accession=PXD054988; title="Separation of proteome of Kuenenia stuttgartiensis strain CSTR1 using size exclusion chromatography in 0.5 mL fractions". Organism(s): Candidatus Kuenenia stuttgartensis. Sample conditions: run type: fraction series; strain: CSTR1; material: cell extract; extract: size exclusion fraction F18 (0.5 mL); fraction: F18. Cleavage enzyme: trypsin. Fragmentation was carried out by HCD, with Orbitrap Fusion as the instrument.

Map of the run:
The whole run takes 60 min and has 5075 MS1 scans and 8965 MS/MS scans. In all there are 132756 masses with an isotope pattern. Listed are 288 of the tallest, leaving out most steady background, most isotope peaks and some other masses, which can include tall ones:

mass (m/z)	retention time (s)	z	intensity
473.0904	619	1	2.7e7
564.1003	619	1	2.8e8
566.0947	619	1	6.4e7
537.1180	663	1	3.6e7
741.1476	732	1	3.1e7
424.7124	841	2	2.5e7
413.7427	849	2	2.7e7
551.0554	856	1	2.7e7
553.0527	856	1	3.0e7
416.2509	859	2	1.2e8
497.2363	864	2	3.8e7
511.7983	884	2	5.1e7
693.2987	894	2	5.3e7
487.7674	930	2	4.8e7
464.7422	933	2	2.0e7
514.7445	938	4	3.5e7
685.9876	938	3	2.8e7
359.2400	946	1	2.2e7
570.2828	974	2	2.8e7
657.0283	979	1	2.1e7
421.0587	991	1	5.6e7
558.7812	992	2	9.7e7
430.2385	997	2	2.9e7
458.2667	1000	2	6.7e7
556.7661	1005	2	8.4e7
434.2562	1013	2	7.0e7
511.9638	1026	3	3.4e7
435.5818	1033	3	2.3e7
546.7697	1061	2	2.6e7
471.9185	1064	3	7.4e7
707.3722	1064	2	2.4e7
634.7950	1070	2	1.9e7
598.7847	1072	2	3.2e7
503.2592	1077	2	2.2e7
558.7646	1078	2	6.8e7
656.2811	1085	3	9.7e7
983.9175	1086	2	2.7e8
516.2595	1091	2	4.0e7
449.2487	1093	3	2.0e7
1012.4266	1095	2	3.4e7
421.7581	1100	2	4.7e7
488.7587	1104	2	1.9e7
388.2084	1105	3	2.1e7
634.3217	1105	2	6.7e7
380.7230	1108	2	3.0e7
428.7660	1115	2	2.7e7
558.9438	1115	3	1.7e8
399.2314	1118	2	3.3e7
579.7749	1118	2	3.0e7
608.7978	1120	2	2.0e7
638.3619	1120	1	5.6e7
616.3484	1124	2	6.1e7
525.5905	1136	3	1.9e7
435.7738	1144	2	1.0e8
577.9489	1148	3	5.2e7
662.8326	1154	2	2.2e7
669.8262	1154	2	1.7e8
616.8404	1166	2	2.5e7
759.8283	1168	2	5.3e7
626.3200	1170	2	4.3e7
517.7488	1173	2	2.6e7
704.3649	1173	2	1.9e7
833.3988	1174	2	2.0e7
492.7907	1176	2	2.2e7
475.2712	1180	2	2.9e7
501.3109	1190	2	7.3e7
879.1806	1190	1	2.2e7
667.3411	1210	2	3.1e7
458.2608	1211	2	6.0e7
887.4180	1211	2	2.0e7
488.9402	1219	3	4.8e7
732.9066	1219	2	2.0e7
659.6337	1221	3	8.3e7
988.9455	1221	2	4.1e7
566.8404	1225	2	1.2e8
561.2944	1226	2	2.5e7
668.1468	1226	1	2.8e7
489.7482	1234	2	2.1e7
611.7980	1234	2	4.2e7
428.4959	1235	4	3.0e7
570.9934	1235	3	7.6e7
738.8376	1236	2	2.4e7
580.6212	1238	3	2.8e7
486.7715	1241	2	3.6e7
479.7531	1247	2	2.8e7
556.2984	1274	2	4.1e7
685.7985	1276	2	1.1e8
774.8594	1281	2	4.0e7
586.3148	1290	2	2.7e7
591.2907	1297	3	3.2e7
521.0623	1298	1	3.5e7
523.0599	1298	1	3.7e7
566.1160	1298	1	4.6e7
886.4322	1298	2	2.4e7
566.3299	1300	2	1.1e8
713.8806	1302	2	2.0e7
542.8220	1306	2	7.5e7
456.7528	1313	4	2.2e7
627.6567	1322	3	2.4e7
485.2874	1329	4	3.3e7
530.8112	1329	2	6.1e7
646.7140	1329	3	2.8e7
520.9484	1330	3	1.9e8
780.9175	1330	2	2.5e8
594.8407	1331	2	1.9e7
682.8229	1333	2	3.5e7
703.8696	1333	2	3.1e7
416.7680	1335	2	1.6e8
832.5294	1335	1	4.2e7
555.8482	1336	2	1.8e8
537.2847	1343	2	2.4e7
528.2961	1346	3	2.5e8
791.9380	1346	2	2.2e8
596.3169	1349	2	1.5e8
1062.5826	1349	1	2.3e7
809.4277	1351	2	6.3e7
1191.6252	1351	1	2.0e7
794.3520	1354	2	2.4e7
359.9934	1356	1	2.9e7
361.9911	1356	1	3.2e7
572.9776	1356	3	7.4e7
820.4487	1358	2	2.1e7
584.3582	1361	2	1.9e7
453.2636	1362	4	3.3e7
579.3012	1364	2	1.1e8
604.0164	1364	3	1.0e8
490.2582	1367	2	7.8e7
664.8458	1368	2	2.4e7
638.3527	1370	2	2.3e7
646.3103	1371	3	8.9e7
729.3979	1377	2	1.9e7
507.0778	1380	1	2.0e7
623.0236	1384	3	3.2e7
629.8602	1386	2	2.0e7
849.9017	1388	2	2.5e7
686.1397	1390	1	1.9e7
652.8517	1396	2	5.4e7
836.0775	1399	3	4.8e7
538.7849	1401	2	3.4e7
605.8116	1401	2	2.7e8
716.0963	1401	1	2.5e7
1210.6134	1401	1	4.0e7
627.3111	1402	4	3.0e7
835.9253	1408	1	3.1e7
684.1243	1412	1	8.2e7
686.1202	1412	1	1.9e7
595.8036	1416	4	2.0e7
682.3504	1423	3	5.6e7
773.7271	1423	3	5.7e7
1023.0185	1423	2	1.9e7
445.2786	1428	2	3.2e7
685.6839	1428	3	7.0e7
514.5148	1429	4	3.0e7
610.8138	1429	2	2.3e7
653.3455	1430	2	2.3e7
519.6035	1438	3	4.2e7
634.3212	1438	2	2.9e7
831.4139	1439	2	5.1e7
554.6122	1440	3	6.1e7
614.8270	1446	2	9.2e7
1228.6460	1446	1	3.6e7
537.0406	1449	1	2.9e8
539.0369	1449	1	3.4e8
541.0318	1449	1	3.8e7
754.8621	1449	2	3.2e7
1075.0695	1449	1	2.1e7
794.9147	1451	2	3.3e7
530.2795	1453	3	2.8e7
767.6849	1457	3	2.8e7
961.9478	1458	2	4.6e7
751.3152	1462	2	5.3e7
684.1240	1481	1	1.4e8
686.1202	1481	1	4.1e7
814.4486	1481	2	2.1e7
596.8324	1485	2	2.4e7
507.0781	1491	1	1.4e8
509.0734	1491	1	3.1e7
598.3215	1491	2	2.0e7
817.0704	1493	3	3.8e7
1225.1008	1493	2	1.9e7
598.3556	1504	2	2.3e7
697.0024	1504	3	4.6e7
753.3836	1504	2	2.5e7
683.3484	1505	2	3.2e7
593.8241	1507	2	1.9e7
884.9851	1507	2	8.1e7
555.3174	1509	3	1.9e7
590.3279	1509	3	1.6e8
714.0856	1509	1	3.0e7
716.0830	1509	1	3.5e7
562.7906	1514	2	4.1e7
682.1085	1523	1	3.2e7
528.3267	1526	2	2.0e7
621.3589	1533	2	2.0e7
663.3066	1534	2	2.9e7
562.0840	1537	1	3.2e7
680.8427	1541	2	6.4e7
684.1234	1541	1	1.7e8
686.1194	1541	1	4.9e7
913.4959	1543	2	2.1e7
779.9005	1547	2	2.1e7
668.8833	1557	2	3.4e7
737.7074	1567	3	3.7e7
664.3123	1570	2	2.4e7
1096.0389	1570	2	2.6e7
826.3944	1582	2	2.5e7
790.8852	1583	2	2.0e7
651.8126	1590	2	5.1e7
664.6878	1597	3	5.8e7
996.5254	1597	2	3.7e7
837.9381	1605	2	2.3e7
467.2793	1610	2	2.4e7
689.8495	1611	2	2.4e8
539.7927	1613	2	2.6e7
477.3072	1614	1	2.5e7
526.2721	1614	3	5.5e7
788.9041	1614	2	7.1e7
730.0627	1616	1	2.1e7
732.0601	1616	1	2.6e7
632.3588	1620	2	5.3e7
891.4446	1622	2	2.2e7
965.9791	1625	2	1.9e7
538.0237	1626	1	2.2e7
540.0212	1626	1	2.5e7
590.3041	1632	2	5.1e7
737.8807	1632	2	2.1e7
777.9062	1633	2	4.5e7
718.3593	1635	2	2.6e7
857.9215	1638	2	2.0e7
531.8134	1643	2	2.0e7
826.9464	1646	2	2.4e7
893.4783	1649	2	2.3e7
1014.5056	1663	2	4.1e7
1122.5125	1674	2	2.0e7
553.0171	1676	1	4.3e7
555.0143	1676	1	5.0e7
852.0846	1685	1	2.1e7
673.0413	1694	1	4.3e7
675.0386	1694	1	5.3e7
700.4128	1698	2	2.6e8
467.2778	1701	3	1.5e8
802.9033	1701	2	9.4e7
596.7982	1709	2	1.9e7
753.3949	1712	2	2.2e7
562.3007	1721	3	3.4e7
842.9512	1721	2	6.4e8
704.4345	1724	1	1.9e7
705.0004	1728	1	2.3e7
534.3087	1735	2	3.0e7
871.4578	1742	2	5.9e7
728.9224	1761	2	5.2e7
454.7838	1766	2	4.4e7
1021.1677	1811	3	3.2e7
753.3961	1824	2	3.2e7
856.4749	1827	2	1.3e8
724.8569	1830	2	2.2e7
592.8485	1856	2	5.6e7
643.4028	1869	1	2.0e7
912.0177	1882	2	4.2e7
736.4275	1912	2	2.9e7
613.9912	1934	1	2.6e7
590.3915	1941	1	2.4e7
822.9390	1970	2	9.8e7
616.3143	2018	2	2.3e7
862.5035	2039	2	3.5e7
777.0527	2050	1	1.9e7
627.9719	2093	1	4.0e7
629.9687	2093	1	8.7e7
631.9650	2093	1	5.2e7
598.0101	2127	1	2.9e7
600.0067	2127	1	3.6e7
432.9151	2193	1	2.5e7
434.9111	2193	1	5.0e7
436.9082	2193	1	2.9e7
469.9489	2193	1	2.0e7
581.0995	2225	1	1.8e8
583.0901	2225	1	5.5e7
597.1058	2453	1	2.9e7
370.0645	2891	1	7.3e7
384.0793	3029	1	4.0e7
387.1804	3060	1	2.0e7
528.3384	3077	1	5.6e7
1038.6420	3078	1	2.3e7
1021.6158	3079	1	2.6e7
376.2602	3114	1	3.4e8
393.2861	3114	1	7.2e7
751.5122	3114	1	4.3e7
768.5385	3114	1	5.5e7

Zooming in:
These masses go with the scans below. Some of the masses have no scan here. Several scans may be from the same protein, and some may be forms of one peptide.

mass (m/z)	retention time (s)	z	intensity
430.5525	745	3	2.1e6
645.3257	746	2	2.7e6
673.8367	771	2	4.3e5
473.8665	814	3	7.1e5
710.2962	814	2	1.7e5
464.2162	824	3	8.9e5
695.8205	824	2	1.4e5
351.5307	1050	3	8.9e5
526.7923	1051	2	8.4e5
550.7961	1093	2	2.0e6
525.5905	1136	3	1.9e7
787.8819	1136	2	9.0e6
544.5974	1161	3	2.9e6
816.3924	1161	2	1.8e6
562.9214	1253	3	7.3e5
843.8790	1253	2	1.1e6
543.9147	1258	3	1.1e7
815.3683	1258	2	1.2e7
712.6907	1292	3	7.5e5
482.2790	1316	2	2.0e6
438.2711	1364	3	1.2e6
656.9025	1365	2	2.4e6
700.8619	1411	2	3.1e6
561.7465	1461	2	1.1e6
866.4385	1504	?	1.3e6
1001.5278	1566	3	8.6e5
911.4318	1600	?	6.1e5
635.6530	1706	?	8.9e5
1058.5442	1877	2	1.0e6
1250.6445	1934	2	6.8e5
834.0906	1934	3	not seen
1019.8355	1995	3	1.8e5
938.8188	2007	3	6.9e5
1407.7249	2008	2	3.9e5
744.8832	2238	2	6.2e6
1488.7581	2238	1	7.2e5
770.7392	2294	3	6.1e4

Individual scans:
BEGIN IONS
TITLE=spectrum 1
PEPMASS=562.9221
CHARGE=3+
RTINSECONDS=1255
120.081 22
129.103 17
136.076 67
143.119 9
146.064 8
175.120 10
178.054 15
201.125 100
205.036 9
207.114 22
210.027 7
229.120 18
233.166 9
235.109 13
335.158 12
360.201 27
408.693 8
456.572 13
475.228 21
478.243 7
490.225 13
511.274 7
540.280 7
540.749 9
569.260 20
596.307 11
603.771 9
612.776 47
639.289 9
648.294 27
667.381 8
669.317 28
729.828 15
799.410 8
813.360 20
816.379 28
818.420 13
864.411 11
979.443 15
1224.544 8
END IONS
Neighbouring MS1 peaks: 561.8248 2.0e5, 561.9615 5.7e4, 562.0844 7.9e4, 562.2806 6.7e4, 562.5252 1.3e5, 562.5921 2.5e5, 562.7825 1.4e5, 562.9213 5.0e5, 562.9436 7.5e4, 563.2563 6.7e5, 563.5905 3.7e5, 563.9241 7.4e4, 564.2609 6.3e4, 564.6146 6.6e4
Peak identities: 175.120 -> y1+ | 360.201 -> y4+ | 475.228 -> y5+ | 335.158 -> y6++ | 816.379 -> y7+ | 408.693 -> y7++ | 979.443 -> y8+ | 490.225 -> y8++ | 540.749 -> y9++ | 569.260 -> y10++ | 1224.544 -> y11+ | 612.776 -> y11++ | 648.294 -> y12++ | 729.828 -> y13++ | 229.120 -> b2+ | 603.771 -> y11-H2O++ | 639.289 -> y12-H2O++ | 201.125 -> a2+ | 207.114 -> internal YA-CO | 235.109 -> internal YA | 120.081 -> imm F | 136.076 -> imm Y
Call: DIYASGTYFH[+57.0215]DGGAR
Confidence: probable, 90%
Next best: none close
Protein: Hydrazine synthase subunit gamma (kuste2860, Q1Q0T3, Kuenenia stuttgartiensis)

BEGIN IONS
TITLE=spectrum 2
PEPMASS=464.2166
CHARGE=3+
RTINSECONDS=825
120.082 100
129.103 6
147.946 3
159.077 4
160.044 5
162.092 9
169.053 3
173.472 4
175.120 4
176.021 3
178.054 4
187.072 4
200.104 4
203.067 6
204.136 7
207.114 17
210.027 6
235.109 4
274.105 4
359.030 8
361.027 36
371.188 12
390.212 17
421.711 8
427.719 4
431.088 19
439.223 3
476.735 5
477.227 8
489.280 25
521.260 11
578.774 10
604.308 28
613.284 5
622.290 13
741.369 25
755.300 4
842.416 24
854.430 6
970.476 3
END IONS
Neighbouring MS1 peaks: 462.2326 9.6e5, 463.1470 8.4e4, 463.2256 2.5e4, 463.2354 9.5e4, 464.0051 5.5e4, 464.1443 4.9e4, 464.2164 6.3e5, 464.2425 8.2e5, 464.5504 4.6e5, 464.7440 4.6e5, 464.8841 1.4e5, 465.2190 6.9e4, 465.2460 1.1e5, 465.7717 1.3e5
Peak identities: 175.120 -> y1+ | 390.212 -> y4+ | 489.280 -> y5+ | 604.308 -> y6+ | 741.369 -> y7+ | 371.188 -> y7++ | 842.416 -> y8+ | 421.711 -> y8++ | 970.476 -> y9+ | 521.260 -> y10++ | 578.774 -> y11++ | 622.290 -> y12++ | 235.109 -> b2+ | 476.735 -> y9-H2O++ | 477.227 -> y9-NH3++ | 613.284 -> y12-H2O++ | 207.114 -> a2+ | 159.077 -> internal GT | 187.072 -> internal DA | 200.104 -> internal AQ | 203.067 -> internal SD | 274.105 -> internal SDA | 120.082 -> imm F
Call: FSDAQTHDVGTGR
Confidence: secure, 99%
Next best: none close
Protein: Hydrazine synthase subunit gamma (kuste2860, Q1Q0T3, Kuenenia stuttgartiensis)

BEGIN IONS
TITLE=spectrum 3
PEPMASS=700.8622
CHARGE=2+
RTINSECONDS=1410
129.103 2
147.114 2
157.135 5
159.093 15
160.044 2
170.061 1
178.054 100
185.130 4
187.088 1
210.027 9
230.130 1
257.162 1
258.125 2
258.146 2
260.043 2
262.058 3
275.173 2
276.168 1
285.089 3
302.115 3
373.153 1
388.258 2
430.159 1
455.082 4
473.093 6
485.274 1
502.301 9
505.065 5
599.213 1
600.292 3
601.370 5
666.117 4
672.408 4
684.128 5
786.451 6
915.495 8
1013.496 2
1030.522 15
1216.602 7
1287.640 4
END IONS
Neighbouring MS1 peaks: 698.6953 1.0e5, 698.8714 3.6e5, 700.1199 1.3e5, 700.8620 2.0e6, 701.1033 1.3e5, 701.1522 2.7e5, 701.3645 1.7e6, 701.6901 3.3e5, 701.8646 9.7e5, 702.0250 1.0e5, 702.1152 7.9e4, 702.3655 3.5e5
Peak identities: 147.114 -> y1+ | 275.173 -> y2+ | 388.258 -> y3+ | 502.301 -> y4+ | 601.370 -> y5+ | 672.408 -> y6+ | 786.451 -> y7+ | 915.495 -> y8+ | 1030.522 -> y9+ | 1216.602 -> y10+ | 1287.640 -> y11+ | 185.130 -> b2+ | 129.103 -> y1-H2O+ | 257.162 -> y2-H2O+ | 258.146 -> y2-NH3+ | 485.274 -> y4-NH3+ | 1013.496 -> y9-NH3+ | 600.292 -> y10-NH3++ | 157.135 -> a2+ | 373.153 -> internal AWD | 430.159 -> internal DENA | 159.093 -> imm W
Call: IAWDENAVNLQK
Confidence: secure, 99%
Next best: none close
Protein: Conserved hypothetical iron sulfur protein (KsCSTR_18960, Q1Q2E9, Kuenenia stuttgartiensis)

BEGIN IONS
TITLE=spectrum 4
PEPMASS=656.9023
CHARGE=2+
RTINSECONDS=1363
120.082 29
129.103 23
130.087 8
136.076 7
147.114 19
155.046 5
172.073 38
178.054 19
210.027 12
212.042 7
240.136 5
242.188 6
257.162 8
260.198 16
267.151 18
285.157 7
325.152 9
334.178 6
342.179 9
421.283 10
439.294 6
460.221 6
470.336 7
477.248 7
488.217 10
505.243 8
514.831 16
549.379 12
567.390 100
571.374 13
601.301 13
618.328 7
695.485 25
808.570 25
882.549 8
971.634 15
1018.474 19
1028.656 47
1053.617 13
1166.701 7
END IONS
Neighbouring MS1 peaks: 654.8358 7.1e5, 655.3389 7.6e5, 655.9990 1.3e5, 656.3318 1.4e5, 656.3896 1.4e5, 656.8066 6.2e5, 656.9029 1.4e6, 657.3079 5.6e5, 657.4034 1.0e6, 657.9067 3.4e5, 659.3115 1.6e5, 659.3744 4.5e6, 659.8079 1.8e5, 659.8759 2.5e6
Peak identities: 147.114 -> y1+ | 260.198 -> y2+ | 470.336 -> y4+ | 567.390 -> y5+ | 695.485 -> y6+ | 808.570 -> y7+ | 971.634 -> y8+ | 1028.656 -> y9+ | 514.831 -> y9++ | 571.374 -> y10++ | 172.073 -> b2+ | 285.157 -> b3+ | 342.179 -> b4+ | 505.243 -> b5+ | 618.328 -> b6+ | 1053.617 -> b10+ | 1166.701 -> b11+ | 129.103 -> y1-H2O+ | 130.087 -> y1-NH3+ | 242.188 -> y2-H2O+ | 155.046 -> b2-NH3+ | 325.152 -> b4-NH3+ | 488.217 -> b5-NH3+ | 601.301 -> b6-NH3+ | 257.162 -> a3+ | 477.248 -> a5+ | 334.178 -> internal IGY | 421.283 -> internal PPII | 136.076 -> imm Y
Call: GNIGYLKPPIIK
Confidence: secure, 99%
Next best: none close
Protein: Conserved hypothetical iron sulfur protein (KsCSTR_18960, Q1Q2E9, Kuenenia stuttgartiensis)

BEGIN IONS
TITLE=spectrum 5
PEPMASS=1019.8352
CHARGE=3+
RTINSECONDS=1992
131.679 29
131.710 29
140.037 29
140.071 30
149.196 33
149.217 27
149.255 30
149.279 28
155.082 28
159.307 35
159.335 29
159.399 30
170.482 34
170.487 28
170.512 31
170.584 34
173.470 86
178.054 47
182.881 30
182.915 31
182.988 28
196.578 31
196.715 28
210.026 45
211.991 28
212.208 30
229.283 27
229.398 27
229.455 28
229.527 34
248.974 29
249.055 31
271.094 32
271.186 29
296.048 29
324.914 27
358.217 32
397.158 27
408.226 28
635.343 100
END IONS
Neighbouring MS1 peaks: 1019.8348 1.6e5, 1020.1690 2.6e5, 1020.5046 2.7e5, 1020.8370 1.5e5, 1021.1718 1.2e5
Peak identities: none
Call: no peptide assigned

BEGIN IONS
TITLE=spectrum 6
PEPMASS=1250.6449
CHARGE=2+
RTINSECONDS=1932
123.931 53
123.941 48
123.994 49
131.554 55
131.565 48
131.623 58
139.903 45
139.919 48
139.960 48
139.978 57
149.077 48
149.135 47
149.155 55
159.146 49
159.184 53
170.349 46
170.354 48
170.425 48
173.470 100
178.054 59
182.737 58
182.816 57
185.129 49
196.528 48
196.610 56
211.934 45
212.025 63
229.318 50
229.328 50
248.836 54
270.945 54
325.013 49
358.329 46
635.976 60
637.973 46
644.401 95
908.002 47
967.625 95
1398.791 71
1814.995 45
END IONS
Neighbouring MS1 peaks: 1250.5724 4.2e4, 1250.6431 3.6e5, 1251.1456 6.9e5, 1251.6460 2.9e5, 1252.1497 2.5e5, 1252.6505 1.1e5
Peak identities: 644.401 -> y6+ | 967.625 -> y9+ | 1398.791 -> y13+ | 1814.995 -> y17+ | 908.002 -> y17++ | 185.129 -> b2+
Call: ALEAGEDPYGVESNTPIIGLDLVK
Confidence: uncertain, 60%
Next best: none close
Protein: Hydrazine synthase subunit gamma (kuste2860, Q1Q0T3, Kuenenia stuttgartiensis), if the peptide is right

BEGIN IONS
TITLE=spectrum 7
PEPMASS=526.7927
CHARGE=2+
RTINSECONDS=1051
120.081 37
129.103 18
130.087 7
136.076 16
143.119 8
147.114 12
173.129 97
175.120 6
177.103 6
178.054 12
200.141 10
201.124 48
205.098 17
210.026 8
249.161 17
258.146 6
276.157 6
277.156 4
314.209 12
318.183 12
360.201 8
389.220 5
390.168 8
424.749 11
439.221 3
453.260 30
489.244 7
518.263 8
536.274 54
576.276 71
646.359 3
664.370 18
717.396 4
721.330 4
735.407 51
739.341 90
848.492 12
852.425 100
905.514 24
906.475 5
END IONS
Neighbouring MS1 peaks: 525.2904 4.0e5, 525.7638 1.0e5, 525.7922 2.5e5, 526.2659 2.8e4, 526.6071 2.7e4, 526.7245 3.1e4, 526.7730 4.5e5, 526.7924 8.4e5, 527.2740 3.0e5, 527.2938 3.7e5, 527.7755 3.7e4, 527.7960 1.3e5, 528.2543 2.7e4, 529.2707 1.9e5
Peak identities: 147.114 -> y1+ | 276.157 -> y2+ | 439.221 -> y3+ | 536.274 -> y4+ | 664.370 -> y5+ | 735.407 -> y6+ | 848.492 -> y7+ | 424.749 -> y7++ | 905.514 -> y8+ | 453.260 -> y8++ | 205.098 -> b2+ | 318.183 -> b3+ | 389.220 -> b4+ | 906.475 -> b8+ | 129.103 -> y1-H2O+ | 130.087 -> y1-NH3+ | 258.146 -> y2-H2O+ | 518.263 -> y4-H2O+ | 646.359 -> y5-H2O+ | 717.396 -> y6-H2O+ | 177.103 -> a2+ | 390.168 -> internal PYE | 120.081 -> imm F | 136.076 -> imm Y
Call: FGIAKPYEK
Confidence: secure, 99%
Next best: none close
Protein: Cytochrome c551 peroxidase (yhjA, Q1PZY5, Kuenenia stuttgartiensis)
Apparently also in the isolation window: SILYSENAR [z=2] - 175.120 -> y1+ | 201.124 -> b2+ | 314.209 -> b3+ | 360.201 -> y3+ | 489.244 -> y4+ | 576.276 -> y5+ | 739.341 -> y6+ | 852.425 -> y7+

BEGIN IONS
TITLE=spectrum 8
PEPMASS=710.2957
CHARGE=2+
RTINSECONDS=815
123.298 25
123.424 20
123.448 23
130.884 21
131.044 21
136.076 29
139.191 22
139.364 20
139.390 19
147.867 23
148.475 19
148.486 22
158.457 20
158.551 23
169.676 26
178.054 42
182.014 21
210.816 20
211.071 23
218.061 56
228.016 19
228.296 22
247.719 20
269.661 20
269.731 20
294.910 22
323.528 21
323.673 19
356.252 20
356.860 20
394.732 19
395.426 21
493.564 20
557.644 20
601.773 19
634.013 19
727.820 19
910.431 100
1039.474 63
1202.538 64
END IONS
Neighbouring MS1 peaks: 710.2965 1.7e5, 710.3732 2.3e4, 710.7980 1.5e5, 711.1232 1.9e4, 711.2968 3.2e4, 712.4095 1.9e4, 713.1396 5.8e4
Peak identities: 910.431 -> y7+ | 1039.474 -> y8+ | 1202.538 -> y9+ | 601.773 -> y9++ | 218.061 -> b2+ | 136.076 -> imm Y
Call: GC[+57.0215]YEGEEYKER
Confidence: probable, 90%
Next best: none close
Protein: Hypothetical (Triheme) protein (KsCSTR_28140, Q1Q0T9, Kuenenia stuttgartiensis)

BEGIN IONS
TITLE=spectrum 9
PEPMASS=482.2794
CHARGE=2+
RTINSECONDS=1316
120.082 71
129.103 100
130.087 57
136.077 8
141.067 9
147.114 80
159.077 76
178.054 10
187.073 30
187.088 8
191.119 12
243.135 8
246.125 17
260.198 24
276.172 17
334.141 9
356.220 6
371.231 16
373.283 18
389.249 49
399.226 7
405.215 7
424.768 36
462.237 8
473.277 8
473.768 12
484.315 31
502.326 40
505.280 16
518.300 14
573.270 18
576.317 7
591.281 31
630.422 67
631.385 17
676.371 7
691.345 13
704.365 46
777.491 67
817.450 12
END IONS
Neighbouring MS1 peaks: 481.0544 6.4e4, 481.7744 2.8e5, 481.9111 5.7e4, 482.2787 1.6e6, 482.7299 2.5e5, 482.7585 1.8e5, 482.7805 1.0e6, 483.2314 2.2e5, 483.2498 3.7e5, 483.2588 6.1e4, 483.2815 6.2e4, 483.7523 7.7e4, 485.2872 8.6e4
Peak identities: 147.114 -> y1+ | 260.198 -> y2+ | 373.283 -> y3+ | 502.326 -> y4+ | 630.422 -> y5+ | 777.491 -> y6+ | 389.249 -> y6++ | 424.768 -> y7++ | 187.073 -> b2+ | 334.141 -> b3+ | 462.237 -> b4+ | 591.281 -> b5+ | 704.365 -> b6+ | 817.450 -> b7+ | 129.103 -> y1-H2O+ | 130.087 -> y1-NH3+ | 484.315 -> y4-H2O+ | 573.270 -> b5-H2O+ | 159.077 -> a2+ | 676.371 -> a6+ | 473.277 -> parent-H2O++ | 473.768 -> parent-NH3++ | 243.135 -> internal EL | 276.172 -> internal FK | 356.220 -> internal ELL | 371.231 -> internal KEL | 405.215 -> internal FKE | 518.300 -> internal FKEL | 120.082 -> imm F
Call: DAFKELLK
Confidence: secure, 99%
Next best: none close
Protein: Hypothetical (Triheme) protein (KsCSTR_28140, Q1Q0T9, Kuenenia stuttgartiensis)

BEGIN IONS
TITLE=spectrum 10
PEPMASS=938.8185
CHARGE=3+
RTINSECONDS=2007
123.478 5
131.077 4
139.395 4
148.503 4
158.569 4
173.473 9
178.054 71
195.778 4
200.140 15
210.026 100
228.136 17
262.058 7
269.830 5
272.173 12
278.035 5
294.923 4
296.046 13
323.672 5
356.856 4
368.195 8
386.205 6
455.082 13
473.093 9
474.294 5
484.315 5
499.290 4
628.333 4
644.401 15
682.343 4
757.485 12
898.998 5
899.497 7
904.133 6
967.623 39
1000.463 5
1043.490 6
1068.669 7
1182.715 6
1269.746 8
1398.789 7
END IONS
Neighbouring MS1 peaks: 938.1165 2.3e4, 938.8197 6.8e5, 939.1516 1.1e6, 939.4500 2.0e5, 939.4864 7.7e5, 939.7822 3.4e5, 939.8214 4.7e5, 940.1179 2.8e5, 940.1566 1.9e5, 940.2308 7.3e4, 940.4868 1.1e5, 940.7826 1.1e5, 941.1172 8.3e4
Peak identities: 474.294 -> y4+ | 644.401 -> y6+ | 757.485 -> y7+ | 967.623 -> y9+ | 484.315 -> y9++ | 1068.669 -> y10+ | 1182.715 -> y11+ | 1269.746 -> y12+ | 1398.789 -> y13+ | 228.136 -> b2+ | 386.205 -> b4+ | 499.290 -> b5+ | 628.333 -> b6+ | 1000.463 -> b10+ | 898.998 -> y17-H2O++ | 899.497 -> y17-NH3++ | 368.195 -> b4-H2O+ | 682.343 -> b7-NH3+ | 200.140 -> a2+
Call: NISALEAGEDPYGVESNTPIIGLDLVK
Confidence: secure, 99%
Next best: none close
Protein: Hydrazine synthase subunit gamma (kuste2860, Q1Q0T3, Kuenenia stuttgartiensis)

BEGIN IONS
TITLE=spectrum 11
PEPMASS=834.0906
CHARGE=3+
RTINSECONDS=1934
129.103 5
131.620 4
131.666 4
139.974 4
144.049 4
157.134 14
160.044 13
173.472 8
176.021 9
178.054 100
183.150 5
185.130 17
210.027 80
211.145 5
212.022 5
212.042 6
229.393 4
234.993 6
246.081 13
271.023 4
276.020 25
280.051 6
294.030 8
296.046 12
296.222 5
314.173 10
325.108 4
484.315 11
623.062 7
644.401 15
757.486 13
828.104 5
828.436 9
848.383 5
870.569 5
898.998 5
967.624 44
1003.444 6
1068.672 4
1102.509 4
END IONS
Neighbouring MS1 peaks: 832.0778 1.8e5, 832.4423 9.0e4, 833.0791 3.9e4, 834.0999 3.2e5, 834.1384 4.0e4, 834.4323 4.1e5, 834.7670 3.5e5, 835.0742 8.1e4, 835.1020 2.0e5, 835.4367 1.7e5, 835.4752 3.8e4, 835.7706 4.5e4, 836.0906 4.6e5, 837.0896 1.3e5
Against scan 10, the neutral mass is about 314.18 Da lighter. Recurring here: that scan's y6+, y7+, y9+, y9++ and y10+.
Peak identities: 644.401 -> y6+ | 757.486 -> y7+ | 870.569 -> y8+ | 967.624 -> y9+ | 484.315 -> y9++ | 1068.672 -> y10+ | 185.130 -> b2+ | 314.173 -> b3+ | 1003.444 -> b10+ | 1102.509 -> b11+ | 129.103 -> y1-H2O+ | 898.998 -> y17-H2O++ | 157.134 -> a2+ | 828.104 -> parent-H2O+++ | 828.436 -> parent-H2O+++ 13C
Call: ALEAGEDPYGVESNTPIIGLDLVK
Confidence: probable, 90%
Next best: none close
Protein: Hydrazine synthase subunit gamma (kuste2860, Q1Q0T3, Kuenenia stuttgartiensis)

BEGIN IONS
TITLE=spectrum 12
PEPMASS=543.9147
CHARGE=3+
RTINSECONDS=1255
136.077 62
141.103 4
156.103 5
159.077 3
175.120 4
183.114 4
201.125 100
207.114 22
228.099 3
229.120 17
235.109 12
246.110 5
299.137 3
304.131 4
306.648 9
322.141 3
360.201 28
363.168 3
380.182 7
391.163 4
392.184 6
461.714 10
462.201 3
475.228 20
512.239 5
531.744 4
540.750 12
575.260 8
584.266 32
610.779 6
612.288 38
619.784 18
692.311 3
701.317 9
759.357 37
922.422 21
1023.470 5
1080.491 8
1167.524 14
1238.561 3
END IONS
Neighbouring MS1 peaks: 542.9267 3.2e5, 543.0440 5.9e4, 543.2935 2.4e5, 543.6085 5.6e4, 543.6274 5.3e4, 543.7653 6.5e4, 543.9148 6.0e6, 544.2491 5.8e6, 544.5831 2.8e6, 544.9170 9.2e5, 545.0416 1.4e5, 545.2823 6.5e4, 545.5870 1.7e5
Relative to scan 1, this peptide measures about 57.02 Da lighter. The peaks in common include that scan's b2+, y1+, y4+ and y5+. Shifted by that mass, divided by the ion's charge: that scan's y6++ to 306.648, y7+ to 759.357, y7++ to 380.182, y8+ to 922.422, y8++ to 461.714.
Peak identities: 175.120 -> y1+ | 360.201 -> y4+ | 475.228 -> y5+ | 612.288 -> y6+ | 306.648 -> y6++ | 759.357 -> y7+ | 380.182 -> y7++ | 922.422 -> y8+ | 461.714 -> y8++ | 1023.470 -> y9+ | 512.239 -> y9++ | 1080.491 -> y10+ | 540.750 -> y10++ | 1167.524 -> y11+ | 584.266 -> y11++ | 1238.561 -> y12+ | 619.784 -> y12++ | 701.317 -> y13++ | 229.120 -> b2+ | 392.184 -> b3+ | 531.744 -> y10-H2O++ | 575.260 -> y11-H2O++ | 610.779 -> y12-H2O++ | 692.311 -> y13-H2O++ | 201.125 -> a2+ | 159.077 -> internal AS | 207.114 -> internal YA-CO | 228.099 -> internal SGT-H2O | 235.109 -> internal YA | 246.110 -> internal SGT | 304.131 -> internal YAS-H2O | 322.141 -> internal YAS | 136.077 -> imm Y
Call: DIYASGTYFHDGGAR
Confidence: secure, 99%
Next best: none close
Protein: Hydrazine synthase subunit gamma (kuste2860, Q1Q0T3, Kuenenia stuttgartiensis)

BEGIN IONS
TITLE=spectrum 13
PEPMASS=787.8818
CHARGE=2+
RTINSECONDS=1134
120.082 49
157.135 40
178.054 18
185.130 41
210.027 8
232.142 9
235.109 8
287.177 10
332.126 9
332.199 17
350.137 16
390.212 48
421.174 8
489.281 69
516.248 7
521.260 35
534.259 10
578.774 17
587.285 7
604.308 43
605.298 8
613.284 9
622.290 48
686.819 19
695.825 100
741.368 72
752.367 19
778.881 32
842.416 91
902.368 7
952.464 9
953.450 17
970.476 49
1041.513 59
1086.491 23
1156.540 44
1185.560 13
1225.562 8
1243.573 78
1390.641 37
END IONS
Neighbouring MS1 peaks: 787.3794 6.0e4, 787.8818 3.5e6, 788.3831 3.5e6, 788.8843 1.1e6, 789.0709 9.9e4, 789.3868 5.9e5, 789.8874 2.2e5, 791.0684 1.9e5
Relative to scan 2, the neutral mass is about 184.12 Da heavier. The peaks in common include that scan's y5+, y6+, y7+, y8+, y9+, y10++, y11++ and y12++.
Peak identities: 232.142 -> y2+ | 390.212 -> y4+ | 489.281 -> y5+ | 604.308 -> y6+ | 741.368 -> y7+ | 842.416 -> y8+ | 970.476 -> y9+ | 1041.513 -> y10+ | 521.260 -> y10++ | 1156.540 -> y11+ | 578.774 -> y11++ | 1243.573 -> y12+ | 622.290 -> y12++ | 1390.641 -> y13+ | 695.825 -> y13++ | 752.367 -> y14++ | 185.130 -> b2+ | 332.199 -> b3+ | 534.259 -> b5+ | 605.298 -> b6+ | 1086.491 -> b10+ | 1185.560 -> b11+ | 952.464 -> y9-H2O+ | 686.819 -> y13-H2O++ | 516.248 -> b5-H2O+ | 587.285 -> b6-H2O+ | 953.450 -> b9-H2O+ | 1225.562 -> b12-NH3+ | 613.284 -> b12-NH3++ | 157.135 -> a2+ | 778.881 -> parent-H2O++ | 235.109 -> internal FS | 332.126 -> internal FSD-H2O | 350.137 -> internal FSD | 421.174 -> internal FSDA | 120.082 -> imm F
Call: ALFSDAQTHDVGTGR
Confidence: secure, 99%
Next best: none close
Protein: Hydrazine synthase subunit gamma (kuste2860, Q1Q0T3, Kuenenia stuttgartiensis)

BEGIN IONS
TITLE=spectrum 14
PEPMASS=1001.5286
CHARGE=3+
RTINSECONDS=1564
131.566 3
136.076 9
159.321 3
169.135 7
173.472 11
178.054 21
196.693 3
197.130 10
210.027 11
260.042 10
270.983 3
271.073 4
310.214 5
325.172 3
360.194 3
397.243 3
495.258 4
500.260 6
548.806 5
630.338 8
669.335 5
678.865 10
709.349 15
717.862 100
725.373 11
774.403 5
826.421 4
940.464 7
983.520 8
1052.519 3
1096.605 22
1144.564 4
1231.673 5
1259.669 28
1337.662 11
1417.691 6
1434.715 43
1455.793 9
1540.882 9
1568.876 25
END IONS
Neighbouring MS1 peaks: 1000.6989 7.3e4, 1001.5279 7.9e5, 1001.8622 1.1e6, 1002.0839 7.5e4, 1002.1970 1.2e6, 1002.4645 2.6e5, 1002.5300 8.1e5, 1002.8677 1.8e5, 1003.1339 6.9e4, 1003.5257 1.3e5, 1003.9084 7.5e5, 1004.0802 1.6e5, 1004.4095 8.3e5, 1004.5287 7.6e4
Peak identities: 500.260 -> y4+ | 725.373 -> y6+ | 826.421 -> y7+ | 940.464 -> y8+ | 1337.662 -> y12+ | 669.335 -> y12++ | 1434.715 -> y13+ | 717.862 -> y13++ | 774.403 -> y14++ | 983.520 -> b9+ | 1096.605 -> b10+ | 548.806 -> b10++ | 1259.669 -> b11+ | 630.338 -> b11++ | 678.865 -> b12++ | 1455.793 -> b13+ | 1568.876 -> b14+ | 1417.691 -> y13-NH3+ | 709.349 -> y13-NH3++ | 197.130 -> b2-H2O+ | 1231.673 -> a11+ | 1540.882 -> a14+ | 310.214 -> internal PVL | 360.194 -> internal YPV | 495.258 -> internal PPSNV | 136.076 -> imm Y
Call: TLTGDRPEIIYPVLPPSNVNTPQPNRN
Confidence: probable, 90%
Next best: none close
Protein: Cytochrome c551 peroxidase (yhjA, Q1PZY5, Kuenenia stuttgartiensis)

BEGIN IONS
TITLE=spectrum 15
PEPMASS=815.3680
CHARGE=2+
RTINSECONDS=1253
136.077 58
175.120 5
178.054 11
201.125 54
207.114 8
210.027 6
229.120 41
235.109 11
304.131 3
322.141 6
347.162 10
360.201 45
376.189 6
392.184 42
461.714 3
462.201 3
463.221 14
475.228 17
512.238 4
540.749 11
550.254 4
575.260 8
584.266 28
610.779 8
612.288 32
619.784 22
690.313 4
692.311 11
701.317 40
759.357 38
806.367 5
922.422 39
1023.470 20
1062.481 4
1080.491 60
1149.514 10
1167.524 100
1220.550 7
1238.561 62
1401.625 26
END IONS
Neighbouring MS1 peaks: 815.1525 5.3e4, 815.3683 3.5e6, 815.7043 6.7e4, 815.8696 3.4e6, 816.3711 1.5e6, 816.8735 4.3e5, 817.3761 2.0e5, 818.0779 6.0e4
The same neutral mass as scan 12, at another charge and at about the same time. Recurring here: that scan's y9++, y10+, y10++, y11+, y11++, y12+, y12++ and y13++.
Peak identities: 175.120 -> y1+ | 360.201 -> y4+ | 475.228 -> y5+ | 612.288 -> y6+ | 759.357 -> y7+ | 922.422 -> y8+ | 461.714 -> y8++ | 1023.470 -> y9+ | 512.238 -> y9++ | 1080.491 -> y10+ | 540.749 -> y10++ | 1167.524 -> y11+ | 584.266 -> y11++ | 1238.561 -> y12+ | 619.784 -> y12++ | 1401.625 -> y13+ | 701.317 -> y13++ | 229.120 -> b2+ | 392.184 -> b3+ | 463.221 -> b4+ | 550.254 -> b5+ | 1062.481 -> y10-H2O+ | 1149.514 -> y11-H2O+ | 575.260 -> y11-H2O++ | 1220.550 -> y12-H2O+ | 610.779 -> y12-H2O++ | 692.311 -> y13-H2O++ | 690.313 -> b7-H2O+ | 201.125 -> a2+ | 806.367 -> parent-H2O++ | 207.114 -> internal YA-CO | 235.109 -> internal YA | 304.131 -> internal YAS-H2O | 322.141 -> internal YAS | 136.077 -> imm Y
Call: DIYASGTYFHDGGAR
Confidence: secure, 99%
Next best: none close
Protein: Hydrazine synthase subunit gamma (kuste2860, Q1Q0T3, Kuenenia stuttgartiensis)

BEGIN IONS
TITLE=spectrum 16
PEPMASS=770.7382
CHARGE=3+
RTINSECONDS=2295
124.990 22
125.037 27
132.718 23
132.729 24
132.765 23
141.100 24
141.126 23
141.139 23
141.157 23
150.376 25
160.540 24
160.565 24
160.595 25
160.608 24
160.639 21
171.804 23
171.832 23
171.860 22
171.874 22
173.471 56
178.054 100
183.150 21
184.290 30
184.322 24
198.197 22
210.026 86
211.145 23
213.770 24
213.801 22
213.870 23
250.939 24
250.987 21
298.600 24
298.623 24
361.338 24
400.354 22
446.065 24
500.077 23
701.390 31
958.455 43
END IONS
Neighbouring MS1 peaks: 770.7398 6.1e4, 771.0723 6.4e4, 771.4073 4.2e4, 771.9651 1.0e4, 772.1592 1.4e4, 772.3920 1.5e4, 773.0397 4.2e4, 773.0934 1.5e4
Peak identities: none
Call: none found

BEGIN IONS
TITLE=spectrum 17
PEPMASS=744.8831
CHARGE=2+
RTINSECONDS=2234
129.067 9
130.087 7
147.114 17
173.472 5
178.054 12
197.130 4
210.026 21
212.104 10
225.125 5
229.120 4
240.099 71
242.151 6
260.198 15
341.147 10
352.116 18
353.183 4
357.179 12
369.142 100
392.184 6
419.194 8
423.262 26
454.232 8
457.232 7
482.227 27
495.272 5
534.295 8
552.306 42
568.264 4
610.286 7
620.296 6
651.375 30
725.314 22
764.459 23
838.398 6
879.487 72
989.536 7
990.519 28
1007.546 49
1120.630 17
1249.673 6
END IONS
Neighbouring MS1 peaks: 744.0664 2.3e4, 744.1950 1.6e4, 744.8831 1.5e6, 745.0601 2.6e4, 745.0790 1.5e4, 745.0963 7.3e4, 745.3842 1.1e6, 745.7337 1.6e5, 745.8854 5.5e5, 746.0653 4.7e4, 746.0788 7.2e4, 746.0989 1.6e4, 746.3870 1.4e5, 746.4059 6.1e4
Peak identities: 147.114 -> y1+ | 260.198 -> y2+ | 423.262 -> y3+ | 552.306 -> y4+ | 651.375 -> y5+ | 764.459 -> y6+ | 879.487 -> y7+ | 1007.546 -> y8+ | 1120.630 -> y9+ | 1249.673 -> y10+ | 240.099 -> b2+ | 369.142 -> b3+ | 482.227 -> b4+ | 610.286 -> b5+ | 725.314 -> b6+ | 838.398 -> b7+ | 130.087 -> y1-NH3+ | 534.295 -> y4-H2O+ | 989.536 -> y8-H2O+ | 990.519 -> y8-NH3+ | 495.272 -> y8-H2O++ | 352.116 -> b3-NH3+ | 212.104 -> a2+ | 341.147 -> a3+ | 454.232 -> a4+ | 229.120 -> internal DL | 242.151 -> internal LQ | 357.179 -> internal LQD | 392.184 -> internal VEY | 457.232 -> internal DLVE
Call: [-17.0265]-QQELQDLVEYLK
Confidence: secure, 99%
Next best: none close
Protein: Hydrazine synthase subunit gamma (kuste2860, Q1Q0T3, Kuenenia stuttgartiensis)

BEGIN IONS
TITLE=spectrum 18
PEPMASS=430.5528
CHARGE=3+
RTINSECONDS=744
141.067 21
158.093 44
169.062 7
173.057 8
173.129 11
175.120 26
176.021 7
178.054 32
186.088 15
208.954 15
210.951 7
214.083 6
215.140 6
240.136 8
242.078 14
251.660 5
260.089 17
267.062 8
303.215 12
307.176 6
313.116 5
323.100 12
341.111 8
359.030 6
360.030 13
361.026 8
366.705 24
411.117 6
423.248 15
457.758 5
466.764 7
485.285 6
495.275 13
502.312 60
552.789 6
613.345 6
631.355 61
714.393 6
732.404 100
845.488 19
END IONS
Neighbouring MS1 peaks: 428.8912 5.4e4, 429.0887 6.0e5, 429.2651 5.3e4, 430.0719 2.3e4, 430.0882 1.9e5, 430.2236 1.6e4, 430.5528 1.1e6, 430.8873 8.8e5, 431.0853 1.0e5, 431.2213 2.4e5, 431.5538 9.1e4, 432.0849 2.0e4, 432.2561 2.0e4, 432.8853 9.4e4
Peak identities: 175.120 -> y1+ | 303.215 -> y2+ | 502.312 -> y4+ | 251.660 -> y4++ | 631.355 -> y5+ | 732.404 -> y6+ | 366.705 -> y6++ | 845.488 -> y7+ | 423.248 -> y7++ | 466.764 -> y8++ | 495.275 -> y9++ | 552.789 -> y10++ | 186.088 -> b2+ | 485.285 -> y4-NH3+ | 613.345 -> y5-H2O+ | 307.176 -> y5-H2O++ | 714.393 -> y6-H2O+ | 457.758 -> y8-H2O++ | 169.062 -> b2-NH3+ | 341.111 -> b4-NH3+ | 158.093 -> a2+ | 173.057 -> internal DG | 215.140 -> internal LT | 242.078 -> internal DGS-H2O | 260.089 -> internal DGS
Call: NADGSLTEAQKR
Confidence: secure, 99%
Next best: none close
Protein: Hydrazine synthase subunit gamma (kuste2860, Q1Q0T3, Kuenenia stuttgartiensis)

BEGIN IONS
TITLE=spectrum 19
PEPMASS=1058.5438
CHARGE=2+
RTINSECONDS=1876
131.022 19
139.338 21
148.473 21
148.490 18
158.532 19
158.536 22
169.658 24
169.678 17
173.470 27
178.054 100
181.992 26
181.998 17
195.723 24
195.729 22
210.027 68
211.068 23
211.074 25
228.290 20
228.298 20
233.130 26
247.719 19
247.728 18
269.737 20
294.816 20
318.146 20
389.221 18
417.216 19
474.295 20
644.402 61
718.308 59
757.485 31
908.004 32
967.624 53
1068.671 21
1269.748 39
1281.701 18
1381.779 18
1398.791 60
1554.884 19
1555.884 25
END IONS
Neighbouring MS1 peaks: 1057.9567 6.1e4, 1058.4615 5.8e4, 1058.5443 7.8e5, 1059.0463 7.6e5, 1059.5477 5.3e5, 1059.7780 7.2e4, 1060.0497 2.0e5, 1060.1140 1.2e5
Relative to scan 11, this peptide measures about 384.18 Da lighter. The peaks in common include that scan's y6+, y7+, y9+ and y10+.
Peak identities: 474.295 -> y4+ | 644.402 -> y6+ | 757.485 -> y7+ | 967.624 -> y9+ | 1068.671 -> y10+ | 1269.748 -> y12+ | 1398.791 -> y13+ | 1554.884 -> y15+ | 908.004 -> y17++ | 718.308 -> b7+ | 318.146 -> internal PYG | 417.216 -> internal PYGV | 1555.884 -> y15+ 13C
Call: GEDPYGVESNTPIIGLDLVK
Confidence: probable, 90%
Next best: none close
Protein: Hydrazine synthase subunit gamma (kuste2860, Q1Q0T3, Kuenenia stuttgartiensis)

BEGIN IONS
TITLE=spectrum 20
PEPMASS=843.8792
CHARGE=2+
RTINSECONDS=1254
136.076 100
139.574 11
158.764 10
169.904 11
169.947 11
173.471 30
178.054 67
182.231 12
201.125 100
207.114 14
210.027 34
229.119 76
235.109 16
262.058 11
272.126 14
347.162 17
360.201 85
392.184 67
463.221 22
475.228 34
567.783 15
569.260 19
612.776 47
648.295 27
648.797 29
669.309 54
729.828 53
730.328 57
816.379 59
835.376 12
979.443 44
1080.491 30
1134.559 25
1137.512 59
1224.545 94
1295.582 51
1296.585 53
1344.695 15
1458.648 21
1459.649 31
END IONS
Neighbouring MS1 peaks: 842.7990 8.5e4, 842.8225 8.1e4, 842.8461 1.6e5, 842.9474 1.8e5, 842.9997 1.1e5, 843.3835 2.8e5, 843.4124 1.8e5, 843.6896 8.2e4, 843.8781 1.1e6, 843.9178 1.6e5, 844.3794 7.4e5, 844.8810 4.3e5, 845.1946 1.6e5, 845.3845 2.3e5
Same neutral mass as scan 1, in a different charge state and at about the same time. Shared peaks include that scan's y5+, y7+, y8+, y10++, y11+, y11++, y12++ and y13++.
Peak identities: 360.201 -> y4+ | 475.228 -> y5+ | 669.309 -> y6+ | 816.379 -> y7+ | 979.443 -> y8+ | 1080.491 -> y9+ | 1137.512 -> y10+ | 569.260 -> y10++ | 1224.545 -> y11+ | 612.776 -> y11++ | 1295.582 -> y12+ | 648.295 -> y12++ | 1458.648 -> y13+ | 729.828 -> y13++ | 229.119 -> b2+ | 392.184 -> b3+ | 463.221 -> b4+ | 201.125 -> a2+ | 835.376 -> parent-NH3++ | 207.114 -> internal YA-CO | 235.109 -> internal YA | 136.076 -> imm Y | 648.797 -> y12++ 13C | 730.328 -> y13++ 13C | 1296.585 -> y12+ 13C | 1459.649 -> y13+ 13C
Call: DIYASGTYFH[+57.0215]DGGAR
Confidence: favoured, 75%
Next best: none close
Protein: Hydrazine synthase subunit gamma (kuste2860, Q1Q0T3, Kuenenia stuttgartiensis), if the peptide is right

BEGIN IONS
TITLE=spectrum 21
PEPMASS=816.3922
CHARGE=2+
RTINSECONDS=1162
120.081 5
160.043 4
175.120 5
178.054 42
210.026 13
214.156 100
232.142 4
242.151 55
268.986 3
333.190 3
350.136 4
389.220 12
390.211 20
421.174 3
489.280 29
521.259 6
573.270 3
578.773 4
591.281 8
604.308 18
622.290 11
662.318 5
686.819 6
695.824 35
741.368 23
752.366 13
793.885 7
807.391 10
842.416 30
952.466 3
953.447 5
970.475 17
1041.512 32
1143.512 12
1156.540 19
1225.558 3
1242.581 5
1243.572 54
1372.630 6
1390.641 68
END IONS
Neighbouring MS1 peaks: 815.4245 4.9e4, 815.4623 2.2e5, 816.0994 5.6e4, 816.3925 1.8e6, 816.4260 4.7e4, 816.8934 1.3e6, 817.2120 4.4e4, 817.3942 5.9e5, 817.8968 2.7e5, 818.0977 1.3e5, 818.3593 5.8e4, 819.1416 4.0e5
Relative to scan 13, the neutral mass is about 57.02 Da heavier. Recurring here: that scan's y10++, y11+, y11++, y12+, y12++, y13+, y13++ and y14++. Shifted by that mass: scan 13's b2+ to 242.151, b3+ to 389.220, b5+ to 591.281, b6+ to 662.318, b10+ to 1143.512.
Peak identities: 175.120 -> y1+ | 232.142 -> y2+ | 333.190 -> y3+ | 390.211 -> y4+ | 489.280 -> y5+ | 604.308 -> y6+ | 741.368 -> y7+ | 842.416 -> y8+ | 970.475 -> y9+ | 1041.512 -> y10+ | 521.259 -> y10++ | 1156.540 -> y11+ | 578.773 -> y11++ | 1243.572 -> y12+ | 622.290 -> y12++ | 1390.641 -> y13+ | 695.824 -> y13++ | 752.366 -> y14++ | 242.151 -> b2+ | 389.220 -> b3+ | 591.281 -> b5+ | 662.318 -> b6+ | 1143.512 -> b10+ | 1242.581 -> b11+ | 952.466 -> y9-H2O+ | 953.447 -> y9-NH3+ | 1372.630 -> y13-H2O+ | 686.819 -> y13-H2O++ | 573.270 -> b5-H2O+ | 1225.558 -> b11-NH3+ | 214.156 -> a2+ | 807.391 -> parent-H2O++ | 350.136 -> internal FSD | 421.174 -> internal FSDA | 120.081 -> imm F
Call: [+57.0215]-ALFSDAQTHDVGTGR
Confidence: probable, 85%
Next best: none close
Protein: Hydrazine synthase subunit gamma (kuste2860, Q1Q0T3, Kuenenia stuttgartiensis)

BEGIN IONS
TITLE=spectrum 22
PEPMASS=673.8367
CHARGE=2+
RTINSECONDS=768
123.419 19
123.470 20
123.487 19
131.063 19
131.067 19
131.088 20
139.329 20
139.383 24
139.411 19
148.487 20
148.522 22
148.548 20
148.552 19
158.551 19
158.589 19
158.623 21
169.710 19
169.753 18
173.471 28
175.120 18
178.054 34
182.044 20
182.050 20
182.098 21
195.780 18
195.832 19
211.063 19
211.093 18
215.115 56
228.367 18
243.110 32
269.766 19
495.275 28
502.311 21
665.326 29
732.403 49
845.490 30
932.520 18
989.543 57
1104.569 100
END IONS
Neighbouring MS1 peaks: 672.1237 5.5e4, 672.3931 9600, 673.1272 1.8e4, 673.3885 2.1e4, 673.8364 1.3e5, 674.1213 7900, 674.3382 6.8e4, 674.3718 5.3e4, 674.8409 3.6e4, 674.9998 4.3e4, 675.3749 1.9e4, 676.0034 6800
Compared with scan 18, this peptide measures about 57.02 Da heavier. Shared peaks include that scan's y1+, y4+, y6+, y7+ and y9++. Shifted by that mass: scan 18's b2+ to 243.110.
Peak identities: 175.120 -> y1+ | 502.311 -> y4+ | 732.403 -> y6+ | 845.490 -> y7+ | 932.520 -> y8+ | 989.543 -> y9+ | 495.275 -> y9++ | 1104.569 -> y10+ | 243.110 -> b2+ | 215.115 -> a2+ | 665.326 -> parent-NH3++
Call: [+57.0215]-NADGSLTEAQKR
Confidence: favoured, 65%
Next best: none close
Protein: Hydrazine synthase subunit gamma (kuste2860, Q1Q0T3, Kuenenia stuttgartiensis), if the peptide is right

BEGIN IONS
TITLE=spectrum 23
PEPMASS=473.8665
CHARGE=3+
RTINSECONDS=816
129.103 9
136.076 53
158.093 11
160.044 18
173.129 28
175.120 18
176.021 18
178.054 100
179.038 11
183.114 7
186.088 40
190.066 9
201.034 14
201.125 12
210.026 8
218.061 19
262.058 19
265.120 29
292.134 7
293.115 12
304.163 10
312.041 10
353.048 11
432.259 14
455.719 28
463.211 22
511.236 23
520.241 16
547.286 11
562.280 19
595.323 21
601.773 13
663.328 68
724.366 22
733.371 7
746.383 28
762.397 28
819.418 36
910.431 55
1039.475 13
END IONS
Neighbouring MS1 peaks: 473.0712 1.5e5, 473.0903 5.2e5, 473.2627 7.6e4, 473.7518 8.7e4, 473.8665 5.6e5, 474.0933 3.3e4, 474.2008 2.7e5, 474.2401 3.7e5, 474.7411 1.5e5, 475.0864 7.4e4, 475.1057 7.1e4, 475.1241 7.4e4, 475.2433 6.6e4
Same neutral mass as scan 8, in a different charge state and at about the same time. Shared peaks include scan 8's b2+, y7+, y8+ and y9++.
Peak identities: 175.120 -> y1+ | 304.163 -> y2+ | 432.259 -> y3+ | 595.323 -> y4+ | 724.366 -> y5+ | 910.431 -> y7+ | 455.719 -> y7++ | 1039.475 -> y8+ | 520.241 -> y8++ | 601.773 -> y9++ | 218.061 -> b2+ | 158.093 -> y1-NH3+ | 511.236 -> y8-H2O++ | 190.066 -> a2+ | 136.076 -> imm Y
Call: GC[+57.0215]YEGEEYKER
Confidence: secure, 99%
Next best: none close
Protein: Hypothetical (Triheme) protein (KsCSTR_28140, Q1Q0T9, Kuenenia stuttgartiensis)

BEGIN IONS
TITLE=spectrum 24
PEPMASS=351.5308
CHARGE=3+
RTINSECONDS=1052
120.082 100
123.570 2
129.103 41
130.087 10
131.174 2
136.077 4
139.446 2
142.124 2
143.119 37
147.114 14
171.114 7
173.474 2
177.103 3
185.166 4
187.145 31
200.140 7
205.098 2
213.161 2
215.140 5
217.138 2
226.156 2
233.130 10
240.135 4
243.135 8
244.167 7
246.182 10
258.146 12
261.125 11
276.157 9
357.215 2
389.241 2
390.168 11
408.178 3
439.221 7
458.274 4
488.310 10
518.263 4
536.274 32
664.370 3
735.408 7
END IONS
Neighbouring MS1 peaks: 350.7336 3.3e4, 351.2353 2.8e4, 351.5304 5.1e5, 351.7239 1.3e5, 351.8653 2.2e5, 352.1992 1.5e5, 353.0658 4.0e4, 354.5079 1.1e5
The same neutral mass as scan 7, in a different charge state and at about the same time. Recurring here: scan 7's b2+, y1+, y2+, y3+, y4+, y5+ and y6+.
Peak identities: 147.114 -> y1+ | 276.157 -> y2+ | 439.221 -> y3+ | 536.274 -> y4+ | 664.370 -> y5+ | 735.408 -> y6+ | 205.098 -> b2+ | 129.103 -> y1-H2O+ | 130.087 -> y1-NH3+ | 258.146 -> y2-H2O+ | 518.263 -> y4-H2O+ | 177.103 -> a2+ | 143.119 -> internal GI-CO | 171.114 -> internal GI | 200.140 -> internal AK | 226.156 -> internal KP | 233.130 -> internal PY-CO | 261.125 -> internal PY | 390.168 -> internal PYE | 120.082 -> imm F | 136.077 -> imm Y
Call: FGIAKPYEK
Confidence: secure, 99%
Next best: none close
Protein: Cytochrome c551 peroxidase (yhjA, Q1PZY5, Kuenenia stuttgartiensis)

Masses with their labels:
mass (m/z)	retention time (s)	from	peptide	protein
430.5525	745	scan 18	NADGSLTEAQKR	kuste2860
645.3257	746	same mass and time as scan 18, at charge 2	NADGSLTEAQKR	kuste2860
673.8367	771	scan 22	[+57.0215]-NADGSLTEAQKR (uncertain)	kuste2860, if the peptide is right
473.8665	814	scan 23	GC[+57.0215]YEGEEYKER	Hypothetical (Triheme) protein (Q1Q0T9)
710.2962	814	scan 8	GC[+57.0215]YEGEEYKER	Hypothetical (Triheme) protein (Q1Q0T9)
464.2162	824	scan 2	FSDAQTHDVGTGR	kuste2860
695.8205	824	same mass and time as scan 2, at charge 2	FSDAQTHDVGTGR	kuste2860
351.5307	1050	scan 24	FGIAKPYEK	yhjA
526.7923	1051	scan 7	FGIAKPYEK	yhjA
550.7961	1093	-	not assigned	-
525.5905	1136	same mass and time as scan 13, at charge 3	ALFSDAQTHDVGTGR	kuste2860
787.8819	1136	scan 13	ALFSDAQTHDVGTGR	kuste2860
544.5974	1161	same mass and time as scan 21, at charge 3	[+57.0215]-ALFSDAQTHDVGTGR	kuste2860
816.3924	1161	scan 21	[+57.0215]-ALFSDAQTHDVGTGR	kuste2860
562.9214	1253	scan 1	DIYASGTYFH[+57.0215]DGGAR	kuste2860
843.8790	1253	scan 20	DIYASGTYFH[+57.0215]DGGAR (uncertain)	kuste2860, if the peptide is right
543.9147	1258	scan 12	DIYASGTYFHDGGAR	kuste2860
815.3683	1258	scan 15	DIYASGTYFHDGGAR	kuste2860
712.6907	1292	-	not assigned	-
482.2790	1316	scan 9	DAFKELLK	Hypothetical (Triheme) protein (Q1Q0T9)
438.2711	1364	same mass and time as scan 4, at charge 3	GNIGYLKPPIIK	Conserved hypothetical iron sulfur protein (Q1Q2E9)
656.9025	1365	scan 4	GNIGYLKPPIIK	Conserved hypothetical iron sulfur protein (Q1Q2E9)
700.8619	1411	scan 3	IAWDENAVNLQK	Conserved hypothetical iron sulfur protein (Q1Q2E9)
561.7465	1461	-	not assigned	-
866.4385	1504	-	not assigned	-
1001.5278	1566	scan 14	TLTGDRPEIIYPVLPPSNVNTPQPNRN	yhjA
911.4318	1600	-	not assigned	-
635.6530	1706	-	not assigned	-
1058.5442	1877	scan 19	GEDPYGVESNTPIIGLDLVK	kuste2860
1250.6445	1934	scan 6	ALEAGEDPYGVESNTPIIGLDLVK (uncertain)	kuste2860, if the peptide is right
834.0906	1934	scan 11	ALEAGEDPYGVESNTPIIGLDLVK	kuste2860
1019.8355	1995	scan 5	not assigned	-
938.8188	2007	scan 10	NISALEAGEDPYGVESNTPIIGLDLVK	kuste2860
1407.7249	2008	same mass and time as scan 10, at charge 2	NISALEAGEDPYGVESNTPIIGLDLVK	kuste2860
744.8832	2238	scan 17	[-17.0265]-QQELQDLVEYLK	kuste2860
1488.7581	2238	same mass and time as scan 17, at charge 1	[-17.0265]-QQELQDLVEYLK	kuste2860
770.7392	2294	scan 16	not assigned	-

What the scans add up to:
- Scans 1, 2, 10, 11, 12, 13, 15, 17, 18, 19 and 21: 8 peptides of Hydrazine synthase subunit gamma (kuste2860, Q1Q0T3, Kuenenia stuttgartiensis). These scans cover residues 202-213, 238-252, 267-293, 302-316 and 340-351 of its 353 residues. Scans 6, 20 and 22 may belong here too.
- Scans 3 and 4: 2 peptides of Conserved hypothetical iron sulfur protein (KsCSTR_18960, Q1Q2E9, Kuenenia stuttgartiensis). These scans cover residues 52-63 and 242-253 of its 357 residues.
- Scans 7, 14 and 24: 2 peptides of Cytochrome c551 peroxidase (yhjA, Q1PZY5, Kuenenia stuttgartiensis). These scans cover residues 243-251 and 324-350 of its 350 residues.
- Scans 8, 9 and 23: 2 peptides of Hypothetical (Triheme) protein (KsCSTR_28140, Q1Q0T9, Kuenenia stuttgartiensis). These scans cover residues 47-57 and 128-135 of its 236 residues.